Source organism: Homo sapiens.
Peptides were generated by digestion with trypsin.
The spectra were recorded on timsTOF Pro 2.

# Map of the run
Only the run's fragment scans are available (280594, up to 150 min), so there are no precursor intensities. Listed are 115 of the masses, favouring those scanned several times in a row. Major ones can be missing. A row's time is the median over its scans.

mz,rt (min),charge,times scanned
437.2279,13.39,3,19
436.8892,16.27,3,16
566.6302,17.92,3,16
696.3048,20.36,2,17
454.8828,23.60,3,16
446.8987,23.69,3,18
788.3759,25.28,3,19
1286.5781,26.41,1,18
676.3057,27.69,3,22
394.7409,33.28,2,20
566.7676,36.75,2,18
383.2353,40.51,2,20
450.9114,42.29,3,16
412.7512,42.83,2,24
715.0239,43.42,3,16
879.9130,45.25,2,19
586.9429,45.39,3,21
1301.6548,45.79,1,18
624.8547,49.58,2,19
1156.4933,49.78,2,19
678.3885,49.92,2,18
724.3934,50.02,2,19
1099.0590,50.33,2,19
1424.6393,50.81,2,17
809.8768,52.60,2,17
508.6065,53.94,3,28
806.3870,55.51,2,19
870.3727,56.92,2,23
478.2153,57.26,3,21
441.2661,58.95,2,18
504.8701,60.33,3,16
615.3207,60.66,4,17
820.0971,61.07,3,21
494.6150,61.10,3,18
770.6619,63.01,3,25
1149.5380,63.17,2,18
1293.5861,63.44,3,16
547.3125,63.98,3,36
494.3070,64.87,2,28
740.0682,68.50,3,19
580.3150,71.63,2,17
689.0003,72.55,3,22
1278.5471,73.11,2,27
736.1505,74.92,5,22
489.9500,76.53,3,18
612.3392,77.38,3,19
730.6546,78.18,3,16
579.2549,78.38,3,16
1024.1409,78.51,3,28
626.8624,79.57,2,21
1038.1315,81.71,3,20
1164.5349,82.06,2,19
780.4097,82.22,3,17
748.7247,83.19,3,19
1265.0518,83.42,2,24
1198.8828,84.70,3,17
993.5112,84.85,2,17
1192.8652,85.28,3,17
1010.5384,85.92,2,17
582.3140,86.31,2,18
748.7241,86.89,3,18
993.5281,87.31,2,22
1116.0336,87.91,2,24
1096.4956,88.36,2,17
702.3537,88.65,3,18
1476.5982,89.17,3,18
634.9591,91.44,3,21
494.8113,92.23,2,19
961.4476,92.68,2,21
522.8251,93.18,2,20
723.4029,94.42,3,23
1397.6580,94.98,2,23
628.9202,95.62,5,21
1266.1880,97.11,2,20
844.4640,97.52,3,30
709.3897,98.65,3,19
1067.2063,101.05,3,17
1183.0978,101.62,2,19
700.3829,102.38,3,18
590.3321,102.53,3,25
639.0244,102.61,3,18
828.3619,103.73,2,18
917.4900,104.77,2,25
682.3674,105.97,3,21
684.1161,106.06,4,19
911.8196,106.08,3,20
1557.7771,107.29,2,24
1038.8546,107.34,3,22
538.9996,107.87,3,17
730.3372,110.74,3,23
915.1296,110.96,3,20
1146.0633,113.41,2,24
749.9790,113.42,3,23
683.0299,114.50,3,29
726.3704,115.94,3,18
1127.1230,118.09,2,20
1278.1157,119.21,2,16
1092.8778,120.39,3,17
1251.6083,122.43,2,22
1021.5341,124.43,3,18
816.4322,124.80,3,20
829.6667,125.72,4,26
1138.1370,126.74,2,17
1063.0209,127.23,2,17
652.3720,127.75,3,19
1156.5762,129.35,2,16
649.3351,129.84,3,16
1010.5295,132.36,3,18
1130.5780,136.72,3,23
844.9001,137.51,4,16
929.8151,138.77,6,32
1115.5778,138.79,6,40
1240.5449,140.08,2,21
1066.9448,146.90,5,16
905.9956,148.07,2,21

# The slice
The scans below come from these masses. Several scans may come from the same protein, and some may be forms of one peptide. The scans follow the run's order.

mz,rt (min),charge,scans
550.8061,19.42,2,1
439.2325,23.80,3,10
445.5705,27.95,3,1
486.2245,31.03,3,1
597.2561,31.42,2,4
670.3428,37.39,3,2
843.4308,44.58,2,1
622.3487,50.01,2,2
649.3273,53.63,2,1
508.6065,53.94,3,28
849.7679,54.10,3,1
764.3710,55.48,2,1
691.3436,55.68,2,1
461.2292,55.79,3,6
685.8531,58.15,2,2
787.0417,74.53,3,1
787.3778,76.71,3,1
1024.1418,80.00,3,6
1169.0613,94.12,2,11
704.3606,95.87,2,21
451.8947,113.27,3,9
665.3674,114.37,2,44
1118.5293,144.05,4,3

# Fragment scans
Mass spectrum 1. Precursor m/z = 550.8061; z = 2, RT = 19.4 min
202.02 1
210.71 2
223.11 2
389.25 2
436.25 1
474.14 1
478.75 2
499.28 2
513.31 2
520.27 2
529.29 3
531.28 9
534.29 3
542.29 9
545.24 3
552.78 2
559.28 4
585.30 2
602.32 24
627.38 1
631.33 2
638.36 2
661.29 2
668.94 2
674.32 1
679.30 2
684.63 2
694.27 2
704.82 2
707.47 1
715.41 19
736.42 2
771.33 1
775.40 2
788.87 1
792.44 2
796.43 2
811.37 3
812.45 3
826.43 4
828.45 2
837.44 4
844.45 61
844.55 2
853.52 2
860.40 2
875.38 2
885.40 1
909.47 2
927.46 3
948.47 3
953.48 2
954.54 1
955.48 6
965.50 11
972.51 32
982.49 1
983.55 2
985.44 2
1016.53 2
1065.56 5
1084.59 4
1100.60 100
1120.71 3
Match: KQEIAEINR (0.99)
Source protein: Keratin, type II cytoskeletal 6A (KRT6A, P02538) (or a close relative), a common contaminant
What each peak is: 531.28 is y4, 602.32 is y5, 715.41 is y6, 844.45 is y7, 972.51 is y8, 499.28 is b4, 812.45 is b7, 826.43 is y7-H2O, 955.48 is y8-NH3, 909.47 is b8-NH3, 542.29 is p-NH3^2, 1100.60 is p

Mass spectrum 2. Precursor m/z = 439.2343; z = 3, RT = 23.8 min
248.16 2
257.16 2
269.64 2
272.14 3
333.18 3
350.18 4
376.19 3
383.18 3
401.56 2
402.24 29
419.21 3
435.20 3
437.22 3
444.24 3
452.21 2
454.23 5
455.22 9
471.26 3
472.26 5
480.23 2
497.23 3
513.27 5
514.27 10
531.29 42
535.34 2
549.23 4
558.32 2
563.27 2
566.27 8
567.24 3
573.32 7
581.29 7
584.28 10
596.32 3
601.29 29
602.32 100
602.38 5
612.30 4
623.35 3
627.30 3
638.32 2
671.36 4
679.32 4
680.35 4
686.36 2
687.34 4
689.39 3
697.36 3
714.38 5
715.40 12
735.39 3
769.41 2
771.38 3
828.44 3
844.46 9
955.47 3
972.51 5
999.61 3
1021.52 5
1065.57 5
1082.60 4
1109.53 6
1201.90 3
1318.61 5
Compared with scan 1, the neutral mass is about 215.08 Da heavier. The peaks in common include scan 1's y4, y5, y6, y7 and y8.
Match: NTKQEIAEINR (0.99)
Source protein: Keratin, type II cytoskeletal 6A (KRT6A, P02538) (or a close relative), a common contaminant
What each peak is: 402.24 is y3, 531.29 is y4, 602.32 is y5, 715.40 is y6, 844.46 is y7, 972.51 is y8, 472.26 is b4, 601.29 is b5, 714.38 is b6, 514.27 is b9^2, 513.27 is y4-H2O, 955.47 is y8-NH3, 1082.60 is y9-H2O, 455.22 is b4-NH3, 584.28 is b5-NH3, 697.36 is b6-NH3, 257.16 is int(KQ)

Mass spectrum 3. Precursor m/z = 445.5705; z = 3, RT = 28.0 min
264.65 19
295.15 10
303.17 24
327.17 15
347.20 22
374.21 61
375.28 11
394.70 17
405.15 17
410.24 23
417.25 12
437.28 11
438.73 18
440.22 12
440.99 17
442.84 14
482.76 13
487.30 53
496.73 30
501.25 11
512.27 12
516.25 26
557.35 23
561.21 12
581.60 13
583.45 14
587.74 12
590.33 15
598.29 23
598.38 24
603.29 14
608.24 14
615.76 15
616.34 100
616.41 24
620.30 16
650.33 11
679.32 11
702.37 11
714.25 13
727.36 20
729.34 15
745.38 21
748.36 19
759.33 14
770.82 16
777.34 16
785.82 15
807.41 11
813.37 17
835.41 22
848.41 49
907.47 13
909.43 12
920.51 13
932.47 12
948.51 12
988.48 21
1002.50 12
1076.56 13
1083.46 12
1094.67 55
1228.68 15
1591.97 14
Match: VKAQYEEIAQR (0.99)
Source protein: Keratin, type II cytoskeletal 6A (KRT6A, P02538) (or a close relative), a common contaminant
What each peak is: 303.17 is y2, 374.21 is y3, 487.30 is y4, 616.34 is y5, 745.38 is y6, 590.33 is b5, 848.41 is b7, 727.36 is y6-H2O, 410.24 is b4-NH3

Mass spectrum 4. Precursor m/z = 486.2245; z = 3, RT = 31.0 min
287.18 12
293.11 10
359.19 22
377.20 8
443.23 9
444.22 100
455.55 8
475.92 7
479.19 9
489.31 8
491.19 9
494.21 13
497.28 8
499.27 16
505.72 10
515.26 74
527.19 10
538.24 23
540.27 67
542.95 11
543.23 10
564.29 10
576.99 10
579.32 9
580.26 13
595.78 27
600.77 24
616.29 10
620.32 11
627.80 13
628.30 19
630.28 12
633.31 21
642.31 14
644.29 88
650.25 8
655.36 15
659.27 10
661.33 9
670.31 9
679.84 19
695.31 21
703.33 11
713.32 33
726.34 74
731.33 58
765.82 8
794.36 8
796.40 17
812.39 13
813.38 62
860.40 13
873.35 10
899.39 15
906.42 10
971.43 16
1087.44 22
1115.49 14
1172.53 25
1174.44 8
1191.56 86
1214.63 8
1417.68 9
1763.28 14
Match: SRAEAESWYQ(deam)TK (0.98)
Source protein: Keratin, type II cytoskeletal 6A (KRT6A, P02538) (or a close relative), a common contaminant
What each peak is: 377.20 is y3, 540.27 is y4, 726.34 is y5, 813.38 is y6, 444.22 is b4, 515.26 is b5, 644.29 is b6, 731.33 is b7, 359.19 is y3-H2O, 713.32 is b7-H2O, 899.39 is b8-H2O, 287.18 is a3, 703.33 is a7, 293.11 is int(YQ(deam)), 479.19 is int(WYQ(deam))

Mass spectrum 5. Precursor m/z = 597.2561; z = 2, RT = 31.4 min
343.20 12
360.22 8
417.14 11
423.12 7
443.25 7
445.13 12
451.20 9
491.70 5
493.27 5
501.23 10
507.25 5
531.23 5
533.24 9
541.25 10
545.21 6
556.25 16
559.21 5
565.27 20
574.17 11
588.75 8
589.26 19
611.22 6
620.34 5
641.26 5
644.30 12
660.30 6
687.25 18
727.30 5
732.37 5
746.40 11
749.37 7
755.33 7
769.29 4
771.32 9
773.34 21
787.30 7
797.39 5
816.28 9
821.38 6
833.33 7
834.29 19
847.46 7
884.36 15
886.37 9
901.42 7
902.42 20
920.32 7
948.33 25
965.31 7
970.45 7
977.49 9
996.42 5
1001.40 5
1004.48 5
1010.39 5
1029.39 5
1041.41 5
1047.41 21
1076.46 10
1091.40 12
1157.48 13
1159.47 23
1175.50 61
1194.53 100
Match: EYQELM(ox)NVK, carrying an aluminium ion in place of three protons (+23.958 Da) at an undetermined site (0.90)
Source protein: Keratin, type II cytoskeletal 6A (KRT6A, P02538) (or a close relative), a common contaminant
What each peak is: 360.22 is y3, 507.25 is y4, 620.34 is y5, 749.37 is y6, 445.13 is b3, 574.17 is b4, 687.25 is b5, 834.29 is b6, 948.33 is b7, 1047.41 is b8, 816.28 is b6-H2O, 1029.39 is b8-H2O, 417.14 is a3, 588.75 is p-NH3^2

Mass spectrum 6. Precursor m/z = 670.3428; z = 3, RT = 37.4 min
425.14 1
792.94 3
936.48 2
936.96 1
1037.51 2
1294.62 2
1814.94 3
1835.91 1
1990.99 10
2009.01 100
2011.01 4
Match: HGDDLRNTKQEIAEINR (0.90)
Source protein: Keratin, type II cytoskeletal 6A (KRT6A, P02538) (or a close relative), a common contaminant
What each peak is: 792.94 is y13^2, 1814.94 is y15, 936.48 is y16^2, 425.14 is b4, 1037.51 is b9, 1294.62 is b11, 2009.01 is p

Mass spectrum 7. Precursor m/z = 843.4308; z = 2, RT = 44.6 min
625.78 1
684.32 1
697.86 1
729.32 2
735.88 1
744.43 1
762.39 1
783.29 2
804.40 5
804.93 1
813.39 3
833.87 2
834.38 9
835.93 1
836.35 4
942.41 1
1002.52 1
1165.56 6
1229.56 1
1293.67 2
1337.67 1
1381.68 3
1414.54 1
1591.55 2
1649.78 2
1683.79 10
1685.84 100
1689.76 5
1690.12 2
Match: YQTKYEELQVTAGR (0.90)
Source protein: Keratin, type II cytoskeletal 6A (KRT6A, P02538) (or a close relative), a common contaminant
What each peak is: 744.43 is y7, 1002.52 is y9, 1293.67 is y11, 697.86 is y12^2, 684.32 is b5, 942.41 is b7, 1165.56 is b9-H2O, 1685.84 is p

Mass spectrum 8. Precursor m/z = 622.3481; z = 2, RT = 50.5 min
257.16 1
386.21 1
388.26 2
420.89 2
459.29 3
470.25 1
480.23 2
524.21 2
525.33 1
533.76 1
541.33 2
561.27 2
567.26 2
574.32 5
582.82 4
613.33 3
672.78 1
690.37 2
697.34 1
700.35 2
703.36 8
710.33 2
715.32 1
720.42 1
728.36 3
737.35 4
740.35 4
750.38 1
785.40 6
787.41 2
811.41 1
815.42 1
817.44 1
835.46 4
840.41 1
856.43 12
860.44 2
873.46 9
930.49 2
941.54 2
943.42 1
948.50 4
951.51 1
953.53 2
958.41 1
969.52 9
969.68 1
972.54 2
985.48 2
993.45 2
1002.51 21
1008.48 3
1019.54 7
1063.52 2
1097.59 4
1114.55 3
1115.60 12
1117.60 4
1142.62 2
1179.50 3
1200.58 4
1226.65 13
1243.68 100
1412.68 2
Match: KLEGLEDALQK (0.99)
Source protein: Keratin, type II cytoskeletal 6A (KRT6A, P02538) (or a close relative), a common contaminant
What each peak is: 388.26 is y3, 459.29 is y4, 574.32 is y5, 703.36 is y6, 873.46 is y8, 1002.51 is y9, 1115.60 is y10, 541.33 is b5, 785.40 is b7, 856.43 is b8, 969.52 is b9, 1097.59 is b10, 257.16 is y2-H2O, 985.48 is y9-NH3, 951.51 is b9-H2O, 613.33 is p-H2O^2, 1243.68 is p

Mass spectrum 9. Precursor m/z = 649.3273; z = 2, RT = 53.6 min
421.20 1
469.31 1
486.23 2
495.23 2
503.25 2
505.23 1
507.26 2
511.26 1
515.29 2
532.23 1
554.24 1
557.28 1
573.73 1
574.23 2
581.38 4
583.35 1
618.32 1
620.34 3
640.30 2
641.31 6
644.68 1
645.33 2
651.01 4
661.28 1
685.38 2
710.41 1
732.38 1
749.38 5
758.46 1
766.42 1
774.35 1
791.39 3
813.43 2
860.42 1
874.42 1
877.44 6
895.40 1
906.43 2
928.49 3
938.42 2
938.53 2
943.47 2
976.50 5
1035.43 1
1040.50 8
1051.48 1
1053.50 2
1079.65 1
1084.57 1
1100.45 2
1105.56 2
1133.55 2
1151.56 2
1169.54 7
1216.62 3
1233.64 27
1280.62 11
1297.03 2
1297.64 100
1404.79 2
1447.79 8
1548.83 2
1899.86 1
Against scan 5, the neutral mass is about 104.14 Da heavier. Recurring here: that scan's y4, y5 and y6. Moved by the same mass: that scan's b5 to 791.39 (b6 here), b6 to 938.42 (b7 here).
Match: KEYQELM(ox)NVK (0.99)
Source protein: Keratin, type II cytoskeletal 6A (KRT6A, P02538) (or a close relative), a common contaminant
What each peak is: 507.26 is y4, 620.34 is y5, 749.38 is y6, 877.44 is y7, 1040.50 is y8, 1169.54 is y9, 421.20 is b3, 791.39 is b6, 938.42 is b7, 685.38 is y6-CH4SO, 860.42 is y7-NH3, 976.50 is y8-CH4SO, 1105.56 is y9-CH4SO, 661.28 is b5-NH3, 774.35 is b6-NH3, 874.42 is b7-CH4SO, 1035.43 is b8-NH3, 1297.64 is p

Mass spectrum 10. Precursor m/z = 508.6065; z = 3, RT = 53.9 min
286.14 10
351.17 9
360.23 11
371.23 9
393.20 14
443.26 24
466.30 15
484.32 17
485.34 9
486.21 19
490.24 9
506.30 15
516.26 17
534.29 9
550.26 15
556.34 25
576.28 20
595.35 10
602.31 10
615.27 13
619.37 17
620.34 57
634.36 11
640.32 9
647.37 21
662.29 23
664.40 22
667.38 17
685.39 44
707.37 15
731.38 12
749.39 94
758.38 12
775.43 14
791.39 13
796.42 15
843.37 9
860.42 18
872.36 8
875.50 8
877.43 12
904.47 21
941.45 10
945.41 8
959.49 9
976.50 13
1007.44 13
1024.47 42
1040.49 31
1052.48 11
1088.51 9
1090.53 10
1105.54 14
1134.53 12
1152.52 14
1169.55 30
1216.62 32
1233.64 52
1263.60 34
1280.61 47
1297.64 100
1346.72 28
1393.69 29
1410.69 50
Against scan 9, the neutral mass is about 226.16 Da heavier. The peaks in common include that scan's y5, y6, y8 and y9. Moved by the same mass: scan 9's b3 to 647.37 (b5 here).
Match: LLKEYQELM(ox)NVK (0.99)
Source protein: Keratin, type II cytoskeletal 6A (KRT6A, P02538) (or a close relative), a common contaminant
What each peak is: 360.23 is y3, 620.34 is y5, 749.39 is y6, 1040.49 is y8, 1169.55 is y9, 1297.64 is y10, 484.32 is b4, 647.37 is b5, 775.43 is b6, 904.47 is b7, 443.26 is y4-CH4SO, 490.24 is y4-NH3, 556.34 is y5-CH4SO, 685.39 is y6-CH4SO, 731.38 is y6-H2O, 860.42 is y7-NH3, 1152.52 is y9-NH3, 576.28 is y9-H2O^2, 1233.64 is y10-CH4SO, 1280.61 is y10-NH3, 640.32 is y10-H2O^2, 1393.69 is y11-NH3, 466.30 is b4-H2O, 371.23 is int(LKE)

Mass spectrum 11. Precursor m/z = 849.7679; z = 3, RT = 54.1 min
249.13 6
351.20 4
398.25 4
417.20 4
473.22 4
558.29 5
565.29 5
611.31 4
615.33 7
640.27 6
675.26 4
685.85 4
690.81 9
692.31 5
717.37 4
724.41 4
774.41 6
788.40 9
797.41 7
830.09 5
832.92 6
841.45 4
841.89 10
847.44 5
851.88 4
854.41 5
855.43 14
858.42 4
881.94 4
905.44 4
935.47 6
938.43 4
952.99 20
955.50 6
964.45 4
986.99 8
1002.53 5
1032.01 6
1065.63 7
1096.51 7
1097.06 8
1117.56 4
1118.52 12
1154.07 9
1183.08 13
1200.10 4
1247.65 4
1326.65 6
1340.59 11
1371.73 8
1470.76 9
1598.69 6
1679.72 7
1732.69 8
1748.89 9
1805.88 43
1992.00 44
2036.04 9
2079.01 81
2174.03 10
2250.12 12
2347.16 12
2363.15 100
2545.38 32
Match: AIGGGLSSVGGGSSTIKYTTTSSSSR(cit)K (0.30)
Source protein: Keratin, type II cytoskeletal 6A (KRT6A, P02538) (or a close relative), a common contaminant, if the peptide is right
What each peak is: 565.29 is y5, 854.41 is y8, 1118.52 is y10, 774.41 is y14^2, 1748.89 is y17, 1805.88 is y18, 952.99 is y19^2, 1992.00 is y20, 2079.01 is y21, 2363.15 is y25, 847.44 is b19^2, 938.43 is y9-NH3, 724.41 is b9-H2O, 788.40 is b18-NH3^2

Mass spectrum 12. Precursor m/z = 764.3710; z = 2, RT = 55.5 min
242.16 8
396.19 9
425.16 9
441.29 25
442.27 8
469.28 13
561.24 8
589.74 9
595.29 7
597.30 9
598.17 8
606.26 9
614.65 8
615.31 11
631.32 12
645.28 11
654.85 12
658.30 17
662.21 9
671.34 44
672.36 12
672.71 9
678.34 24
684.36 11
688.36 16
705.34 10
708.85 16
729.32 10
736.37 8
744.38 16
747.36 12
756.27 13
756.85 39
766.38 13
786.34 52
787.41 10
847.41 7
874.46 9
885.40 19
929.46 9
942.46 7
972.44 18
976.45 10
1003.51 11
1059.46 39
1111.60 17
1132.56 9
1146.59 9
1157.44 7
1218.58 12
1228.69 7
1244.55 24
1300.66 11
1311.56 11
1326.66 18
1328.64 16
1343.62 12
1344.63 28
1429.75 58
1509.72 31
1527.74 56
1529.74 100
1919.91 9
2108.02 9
Match: AIGGGLSSVGGGS(ph)STIK (0.35); or AIGGGLSSVGGGSS(ph)TIK (0.35); or AIGGGLSSVGGGSST(ph)IK (0.20)
These differ only in where the modification sits.
Source protein: Keratin, type II cytoskeletal 6A (KRT6A, P02538) (or a close relative), a common contaminant
What each peak is (first sequence): 729.32 is y7, 786.34 is y8, 885.40 is y9, 972.44 is y10, 1059.46 is y11, 1343.62 is y15, 469.28 is b6, 688.36 is y8-H3PO4, 874.46 is y10-H3PO4, 441.29 is a6, 1527.74 is p

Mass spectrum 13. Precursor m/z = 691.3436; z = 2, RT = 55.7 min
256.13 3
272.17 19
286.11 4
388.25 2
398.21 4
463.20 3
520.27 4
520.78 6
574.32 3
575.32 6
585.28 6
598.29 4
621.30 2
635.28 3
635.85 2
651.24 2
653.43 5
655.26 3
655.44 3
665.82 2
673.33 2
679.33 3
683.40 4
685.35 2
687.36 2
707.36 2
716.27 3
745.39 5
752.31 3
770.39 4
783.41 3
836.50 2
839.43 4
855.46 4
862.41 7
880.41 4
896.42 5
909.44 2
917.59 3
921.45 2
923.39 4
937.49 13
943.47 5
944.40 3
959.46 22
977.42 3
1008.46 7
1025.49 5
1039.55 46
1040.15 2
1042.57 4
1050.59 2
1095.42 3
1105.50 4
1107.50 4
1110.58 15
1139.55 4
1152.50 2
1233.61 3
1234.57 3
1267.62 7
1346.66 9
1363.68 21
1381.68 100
Match: NKLEGLEDALQK and an aluminium ion in place of three protons (+23.958 Da), position not fixed by the fragments (0.40)
Source protein: Keratin, type II cytoskeletal 6A (KRT6A, P02538) (or a close relative), a common contaminant, if the peptide is right
What each peak is: 388.25 is y3, 574.32 is y5, 1139.55 is y10, 1267.62 is y11, 679.33 is b6, 923.39 is b8, 1107.50 is b10, 685.35 is y6-H2O, 855.46 is y8-H2O, 1008.46 is y9-H2O, 977.42 is b9-NH3, 1381.68 is p

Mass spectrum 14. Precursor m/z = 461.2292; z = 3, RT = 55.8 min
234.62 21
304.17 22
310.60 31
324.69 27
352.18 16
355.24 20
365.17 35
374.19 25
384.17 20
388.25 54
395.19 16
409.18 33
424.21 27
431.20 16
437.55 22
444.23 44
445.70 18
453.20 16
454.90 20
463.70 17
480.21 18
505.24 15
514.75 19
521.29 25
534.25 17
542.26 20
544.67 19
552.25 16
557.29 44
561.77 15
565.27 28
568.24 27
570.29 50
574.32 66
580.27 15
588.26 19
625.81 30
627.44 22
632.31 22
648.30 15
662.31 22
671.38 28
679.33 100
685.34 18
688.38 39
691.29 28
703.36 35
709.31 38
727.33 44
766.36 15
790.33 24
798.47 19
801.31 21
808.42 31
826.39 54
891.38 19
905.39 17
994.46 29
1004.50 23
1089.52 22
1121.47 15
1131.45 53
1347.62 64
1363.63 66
Match: NKLEGLEDALQK with an aluminium ion in place of three protons (+23.958 Da) (unlocalised) (0.35)
Source protein: Keratin, type II cytoskeletal 6A (KRT6A, P02538) (or a close relative), a common contaminant, if the peptide is right
What each peak is: 388.25 is y3, 574.32 is y5, 703.36 is y6, 352.18 is y6^2, 679.33 is b6, 557.29 is y5-NH3, 685.34 is y6-H2O, 561.77 is y10-NH3^2, 625.81 is y11-NH3^2, 662.31 is b6-NH3, 905.39 is b8-H2O, 453.20 is b8-H2O^2, 1089.52 is b10-H2O

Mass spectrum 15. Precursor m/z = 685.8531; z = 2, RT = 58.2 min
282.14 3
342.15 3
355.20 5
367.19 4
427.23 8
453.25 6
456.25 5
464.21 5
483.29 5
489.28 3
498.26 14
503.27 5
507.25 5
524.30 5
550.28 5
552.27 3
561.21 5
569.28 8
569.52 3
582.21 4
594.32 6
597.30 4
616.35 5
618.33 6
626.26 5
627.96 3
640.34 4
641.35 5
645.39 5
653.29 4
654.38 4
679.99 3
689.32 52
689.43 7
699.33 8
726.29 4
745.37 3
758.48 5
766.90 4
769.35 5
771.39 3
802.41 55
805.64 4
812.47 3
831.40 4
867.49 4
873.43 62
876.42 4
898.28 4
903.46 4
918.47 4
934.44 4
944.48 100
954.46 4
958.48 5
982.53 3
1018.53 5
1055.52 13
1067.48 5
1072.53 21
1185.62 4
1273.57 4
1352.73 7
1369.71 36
Match: ANLQAAIADAEQR (0.99)
Source protein: Keratin, type II cytoskeletal 6A (KRT6A, P02538) (or a close relative), a common contaminant
What each peak is: 503.27 is y4, 689.32 is y6, 802.41 is y7, 873.43 is y8, 944.48 is y9, 1072.53 is y10, 1185.62 is y11, 427.23 is b4, 498.26 is b5, 1055.52 is y10-NH3, 282.14 is b3-NH3, 552.27 is b6-NH3

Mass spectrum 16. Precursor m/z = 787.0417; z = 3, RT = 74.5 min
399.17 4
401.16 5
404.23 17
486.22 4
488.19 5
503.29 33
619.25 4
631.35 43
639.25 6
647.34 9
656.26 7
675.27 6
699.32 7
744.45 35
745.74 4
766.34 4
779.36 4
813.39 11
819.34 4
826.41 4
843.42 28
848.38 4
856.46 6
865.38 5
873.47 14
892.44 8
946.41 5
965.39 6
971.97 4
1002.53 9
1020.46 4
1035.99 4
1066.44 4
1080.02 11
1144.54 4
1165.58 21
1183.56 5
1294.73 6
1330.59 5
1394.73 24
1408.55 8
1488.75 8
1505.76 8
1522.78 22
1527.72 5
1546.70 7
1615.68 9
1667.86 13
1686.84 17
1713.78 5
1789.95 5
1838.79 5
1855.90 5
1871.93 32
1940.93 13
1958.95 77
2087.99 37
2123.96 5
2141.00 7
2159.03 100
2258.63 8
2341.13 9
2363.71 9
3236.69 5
Match: AEAESWYQTKYEELQVTAGR (0.99)
Source protein: Keratin, type II cytoskeletal 6A (KRT6A, P02538) (or a close relative), a common contaminant
What each peak is: 404.23 is y4, 503.29 is y5, 631.35 is y6, 744.45 is y7, 873.47 is y8, 1002.53 is y9, 1165.58 is y10, 647.34 is y11^2, 1394.73 is y12, 1522.78 is y13, 843.42 is y14^2, 1871.93 is y15, 1958.95 is y16, 2087.99 is y17, 2159.03 is y18, 1080.02 is y18^2, 1144.54 is y19^2, 401.16 is b4, 488.19 is b5, 965.39 is b8, 1066.44 is b9, 1615.68 is b13, 856.46 is y8-NH3, 1505.76 is y13-NH3, 1667.86 is y14-H2O, 1940.93 is y16-H2O, 1035.99 is y17-NH3^2, 2141.00 is y18-H2O, 656.26 is b6-H2O, 819.34 is b7-H2O, 1838.79 is b15-H2O, 1020.46 is b17-NH3^2

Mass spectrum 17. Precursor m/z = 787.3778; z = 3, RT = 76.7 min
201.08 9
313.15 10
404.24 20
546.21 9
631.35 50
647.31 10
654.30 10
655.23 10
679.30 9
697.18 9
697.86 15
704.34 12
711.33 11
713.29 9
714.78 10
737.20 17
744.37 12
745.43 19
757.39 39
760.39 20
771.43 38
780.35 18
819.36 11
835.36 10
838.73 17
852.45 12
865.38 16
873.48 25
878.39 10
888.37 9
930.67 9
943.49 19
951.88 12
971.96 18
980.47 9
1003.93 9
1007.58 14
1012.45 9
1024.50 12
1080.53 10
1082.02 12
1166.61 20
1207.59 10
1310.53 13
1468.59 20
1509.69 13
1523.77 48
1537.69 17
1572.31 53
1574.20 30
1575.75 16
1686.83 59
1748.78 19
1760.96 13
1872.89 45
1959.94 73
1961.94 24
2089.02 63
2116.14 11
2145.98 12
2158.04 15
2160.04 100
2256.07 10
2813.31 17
Compared with scan 16, the neutral mass is about 1.01 Da heavier. Shared peaks include scan 16's y6 and y8. Moved by the same mass, divided by the ion's charge: scan 16's y13 to 1523.77, y16 to 1959.94, y18 to 2160.04, y18^2 to 1080.53.
Match: AEAESWYQ(deam)TKYEELQVTAGR (0.70)
Source protein: Keratin, type II cytoskeletal 6A (KRT6A, P02538) (or a close relative), a common contaminant, if the peptide is right
What each peak is: 631.35 is y6, 873.48 is y8, 697.86 is y12^2, 1523.77 is y13, 1686.83 is y14, 1872.89 is y15, 1959.94 is y16, 980.47 is y16^2, 2160.04 is y18, 1080.53 is y18^2, 201.08 is b2, 865.38 is b14^2, 971.96 is y16-NH3^2

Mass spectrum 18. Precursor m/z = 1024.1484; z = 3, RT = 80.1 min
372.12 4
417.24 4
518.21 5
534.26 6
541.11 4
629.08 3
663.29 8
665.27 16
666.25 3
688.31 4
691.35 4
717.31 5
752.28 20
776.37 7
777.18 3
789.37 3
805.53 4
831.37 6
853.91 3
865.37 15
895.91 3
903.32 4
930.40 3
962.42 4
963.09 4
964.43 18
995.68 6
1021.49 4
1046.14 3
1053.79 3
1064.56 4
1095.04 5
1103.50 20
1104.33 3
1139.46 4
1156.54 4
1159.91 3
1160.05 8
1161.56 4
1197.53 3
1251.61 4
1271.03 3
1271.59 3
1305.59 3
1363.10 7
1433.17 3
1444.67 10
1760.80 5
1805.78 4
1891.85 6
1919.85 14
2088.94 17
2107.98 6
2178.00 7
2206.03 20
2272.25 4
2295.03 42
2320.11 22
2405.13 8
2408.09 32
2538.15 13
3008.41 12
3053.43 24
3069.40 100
Match: ALYDAELSQM(ox)QTHISDTSVVLSM(ox)DNNR (0.35)
Source protein: Keratin, type II cytoskeletal 6A (KRT6A, P02538) (or a close relative), a common contaminant, if the peptide is right
What each peak is: 665.27 is y5, 752.28 is y6, 865.37 is y7, 964.43 is y8, 1251.61 is y11, 2295.03 is y20, 2408.09 is y21, 534.26 is b5, 663.29 is b6, 776.37 is b7, 2206.03 is b20, 1103.50 is b20^2, 1160.05 is b21^2, 2088.94 is b19-H2O

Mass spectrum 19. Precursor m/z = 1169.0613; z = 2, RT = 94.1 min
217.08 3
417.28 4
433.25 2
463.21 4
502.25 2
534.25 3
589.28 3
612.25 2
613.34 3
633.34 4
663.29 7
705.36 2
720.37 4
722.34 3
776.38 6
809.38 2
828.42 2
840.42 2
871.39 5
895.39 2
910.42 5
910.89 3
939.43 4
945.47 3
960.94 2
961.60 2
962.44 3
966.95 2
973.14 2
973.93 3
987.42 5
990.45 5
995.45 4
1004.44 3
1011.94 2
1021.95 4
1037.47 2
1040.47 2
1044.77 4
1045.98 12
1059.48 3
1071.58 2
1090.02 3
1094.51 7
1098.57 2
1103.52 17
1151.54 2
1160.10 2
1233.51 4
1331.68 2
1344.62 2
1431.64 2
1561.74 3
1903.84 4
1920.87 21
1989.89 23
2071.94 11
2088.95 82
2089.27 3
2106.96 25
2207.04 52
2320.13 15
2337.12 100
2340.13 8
Match: ALYDAELSQM(ox)QTHISDTSVVL (0.98)
Source protein: Keratin, type II cytoskeletal 6A (KRT6A, P02538) (or a close relative), a common contaminant
What each peak is: 633.34 is y6, 720.37 is y7, 1071.58 is y10, 1561.74 is y14, 463.21 is b4, 534.25 is b5, 663.29 is b6, 776.38 is b7, 809.38 is b14^2, 910.42 is b16^2, 1920.87 is b17, 960.94 is b17^2, 1004.44 is b18^2, 2106.96 is b19, 1103.52 is b20^2, 1903.84 is b17-NH3, 1989.89 is b18-H2O, 995.45 is b18-H2O^2, 2088.95 is b19-H2O, 1094.51 is b20-H2O^2, 2337.12 is p, 217.08 is int(DT)

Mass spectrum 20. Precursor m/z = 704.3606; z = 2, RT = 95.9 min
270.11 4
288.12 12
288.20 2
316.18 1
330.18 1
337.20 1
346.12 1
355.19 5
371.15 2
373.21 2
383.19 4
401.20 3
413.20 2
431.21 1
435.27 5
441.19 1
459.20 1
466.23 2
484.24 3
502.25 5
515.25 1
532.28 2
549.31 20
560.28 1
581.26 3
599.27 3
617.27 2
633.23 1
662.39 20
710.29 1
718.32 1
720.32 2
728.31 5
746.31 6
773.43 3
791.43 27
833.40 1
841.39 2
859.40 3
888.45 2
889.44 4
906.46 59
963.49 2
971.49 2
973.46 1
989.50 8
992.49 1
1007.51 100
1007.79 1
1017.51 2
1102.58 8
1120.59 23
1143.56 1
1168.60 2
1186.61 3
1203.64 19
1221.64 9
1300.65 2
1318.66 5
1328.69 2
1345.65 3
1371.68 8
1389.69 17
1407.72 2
Match: ADTLTDEINFLR (0.99)
Source protein: Keratin, type II cytoskeletal 6A (KRT6A, P02538) (or a close relative), a common contaminant
What each peak is: 288.20 is y2, 435.27 is y3, 549.31 is y4, 662.39 is y5, 791.43 is y6, 906.46 is y7, 1007.51 is y8, 1120.59 is y9, 1221.64 is y10, 288.12 is b3, 401.20 is b4, 502.25 is b5, 617.27 is b6, 746.31 is b7, 859.40 is b8, 532.28 is y4-NH3, 773.43 is y6-H2O, 888.45 is y7-H2O, 889.44 is y7-NH3, 989.50 is y8-H2O, 1102.58 is y9-H2O, 1203.64 is y10-H2O, 1318.66 is y11-H2O, 270.11 is b3-H2O, 383.19 is b4-H2O, 484.24 is b5-H2O, 599.27 is b6-H2O, 728.31 is b7-H2O, 841.39 is b8-H2O, 373.21 is a4, 718.32 is a7, 316.18 is int(TLT), 346.12 is int(TDE), 431.21 is int(DTLT), 459.20 is int(LTDE)

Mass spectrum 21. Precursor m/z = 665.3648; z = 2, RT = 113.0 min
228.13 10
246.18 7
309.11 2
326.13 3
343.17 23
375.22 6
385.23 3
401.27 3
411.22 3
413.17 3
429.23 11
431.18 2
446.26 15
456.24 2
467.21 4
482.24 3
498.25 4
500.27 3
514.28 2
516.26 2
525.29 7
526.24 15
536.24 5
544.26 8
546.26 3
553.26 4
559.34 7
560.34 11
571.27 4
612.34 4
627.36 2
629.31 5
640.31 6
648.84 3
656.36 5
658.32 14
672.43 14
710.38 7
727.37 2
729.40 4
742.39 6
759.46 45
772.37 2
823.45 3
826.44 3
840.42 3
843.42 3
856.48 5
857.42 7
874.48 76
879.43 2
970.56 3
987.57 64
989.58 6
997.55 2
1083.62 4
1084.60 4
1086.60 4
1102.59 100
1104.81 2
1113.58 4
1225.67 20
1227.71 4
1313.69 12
Match: NLDLDSIIAEVK (0.99)
Source protein: Keratin, type II cytoskeletal 6A (KRT6A, P02538) (or a close relative), a common contaminant
What each peak is: 246.18 is y2, 375.22 is y3, 446.26 is y4, 559.34 is y5, 672.43 is y6, 759.46 is y7, 874.48 is y8, 987.57 is y9, 1102.59 is y10, 228.13 is b2, 456.24 is b4, 571.27 is b5, 429.23 is y4-NH3, 856.48 is y8-H2O, 1084.60 is y10-H2O, 326.13 is b3-NH3, 553.26 is b5-H2O, 656.36 is p-H2O^2, 431.18 is int(DLDS)

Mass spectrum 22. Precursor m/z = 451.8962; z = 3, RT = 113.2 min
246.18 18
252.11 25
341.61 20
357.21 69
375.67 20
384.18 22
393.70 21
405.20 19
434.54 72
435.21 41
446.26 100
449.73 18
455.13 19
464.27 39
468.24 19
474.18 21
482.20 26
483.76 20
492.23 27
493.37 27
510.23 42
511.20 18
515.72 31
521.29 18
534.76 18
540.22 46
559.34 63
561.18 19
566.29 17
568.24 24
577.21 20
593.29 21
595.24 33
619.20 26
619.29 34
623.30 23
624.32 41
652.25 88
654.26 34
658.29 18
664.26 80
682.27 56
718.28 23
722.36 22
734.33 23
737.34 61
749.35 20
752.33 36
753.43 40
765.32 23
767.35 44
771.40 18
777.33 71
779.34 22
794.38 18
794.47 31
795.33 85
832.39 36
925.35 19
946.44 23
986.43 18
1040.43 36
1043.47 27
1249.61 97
Match: NLDLDSIIAEVK, carrying an aluminium ion in place of three protons (+23.958 Da) at an undetermined site (0.40)
Source protein: Keratin, type II cytoskeletal 6A (KRT6A, P02538) (or a close relative), a common contaminant, if the peptide is right
What each peak is: 246.18 is y2, 446.26 is y4, 559.34 is y5, 449.73 is y8^2, 682.27 is b6, 795.33 is b7, 357.21 is y3-H2O, 577.21 is b5-H2O, 777.33 is b7-H2O, 654.26 is a6, 767.35 is a7, 455.13 is int(DLD(al)S)

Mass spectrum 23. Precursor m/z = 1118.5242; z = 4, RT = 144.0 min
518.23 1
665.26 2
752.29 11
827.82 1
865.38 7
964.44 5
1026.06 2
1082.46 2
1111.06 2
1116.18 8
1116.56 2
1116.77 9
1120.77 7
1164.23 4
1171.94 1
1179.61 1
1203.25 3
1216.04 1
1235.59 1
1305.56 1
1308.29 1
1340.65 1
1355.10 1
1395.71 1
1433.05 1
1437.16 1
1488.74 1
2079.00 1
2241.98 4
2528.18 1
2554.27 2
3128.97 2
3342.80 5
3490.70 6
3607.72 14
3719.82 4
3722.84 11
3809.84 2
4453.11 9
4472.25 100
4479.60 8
Match: no peptide assigned

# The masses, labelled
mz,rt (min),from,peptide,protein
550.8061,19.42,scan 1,KQEIAEINR,"KRT6A (or a close relative), a contaminant"
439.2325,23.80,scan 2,NTKQEIAEINR,"KRT6A (or a close relative), a contaminant"
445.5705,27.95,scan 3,VKAQYEEIAQR,"KRT6A (or a close relative), a contaminant"
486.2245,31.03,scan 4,SRAEAESWYQ(deam)TK,"KRT6A (or a close relative), a contaminant"
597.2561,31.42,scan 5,EYQELM(ox)NVK with an aluminium ion in place of three protons (+23.958 Da) (unlocalised),"KRT6A (or a close relative), a contaminant"
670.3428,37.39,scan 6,HGDDLRNTKQEIAEINR,"KRT6A (or a close relative), a contaminant"
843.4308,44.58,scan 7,YQTKYEELQVTAGR,"KRT6A (or a close relative), a contaminant"
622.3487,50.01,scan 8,KLEGLEDALQK,"KRT6A (or a close relative), a contaminant"
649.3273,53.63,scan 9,KEYQELM(ox)NVK,"KRT6A (or a close relative), a contaminant"
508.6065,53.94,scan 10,LLKEYQELM(ox)NVK,"KRT6A (or a close relative), a contaminant"
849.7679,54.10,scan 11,AIGGGLSSVGGGSSTIKYTTTSSSSR(cit)K (only a guess),"KRT6A (or a close relative), a contaminant, if the peptide is right"
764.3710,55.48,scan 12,AIGGGLSSVGGGS(ph)STIK (site uncertain),"KRT6A (or a close relative), a contaminant"
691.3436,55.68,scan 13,NKLEGLEDALQK with an aluminium ion in place of three protons (+23.958 Da) (unlocalised) (only a guess),"KRT6A (or a close relative), a contaminant, if the peptide is right"
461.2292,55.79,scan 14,"NKLEGLEDALQK and an aluminium ion in place of three protons (+23.958 Da), position not fixed by the fragments (only a guess)","KRT6A (or a close relative), a contaminant, if the peptide is right"
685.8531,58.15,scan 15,ANLQAAIADAEQR,"KRT6A (or a close relative), a contaminant"
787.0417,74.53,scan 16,AEAESWYQTKYEELQVTAGR,"KRT6A (or a close relative), a contaminant"
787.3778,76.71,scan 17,AEAESWYQ(deam)TKYEELQVTAGR (uncertain),"KRT6A (or a close relative), a contaminant, if the peptide is right"
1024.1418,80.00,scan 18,ALYDAELSQM(ox)QTHISDTSVVLSM(ox)DNNR (only a guess),"KRT6A (or a close relative), a contaminant, if the peptide is right"
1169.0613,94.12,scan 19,ALYDAELSQM(ox)QTHISDTSVVL,"KRT6A (or a close relative), a contaminant"
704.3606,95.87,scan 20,ADTLTDEINFLR,"KRT6A (or a close relative), a contaminant"
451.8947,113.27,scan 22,NLDLDSIIAEVK with an aluminium ion in place of three protons (+23.958 Da) (unlocalised) (only a guess),"KRT6A (or a close relative), a contaminant, if the peptide is right"
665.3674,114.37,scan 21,NLDLDSIIAEVK,"KRT6A (or a close relative), a contaminant"
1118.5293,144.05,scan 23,unlabelled,-

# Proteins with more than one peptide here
- Scans 1, 2, 3, 4, 5, 6, 7, 8, 9, 10, 12, 15, 16, 19, 20 and 21: 16 peptides of Keratin, type II cytoskeletal 6A (KRT6A, P02538), a common contaminant. These scans cover residues 288-320, 327-386, 403-415, 426-436, 444-455 and 534-550 of its 564 residues. Each could also come from a close relative. Scans 11, 13, 14, 17, 18 and 22 may belong here too.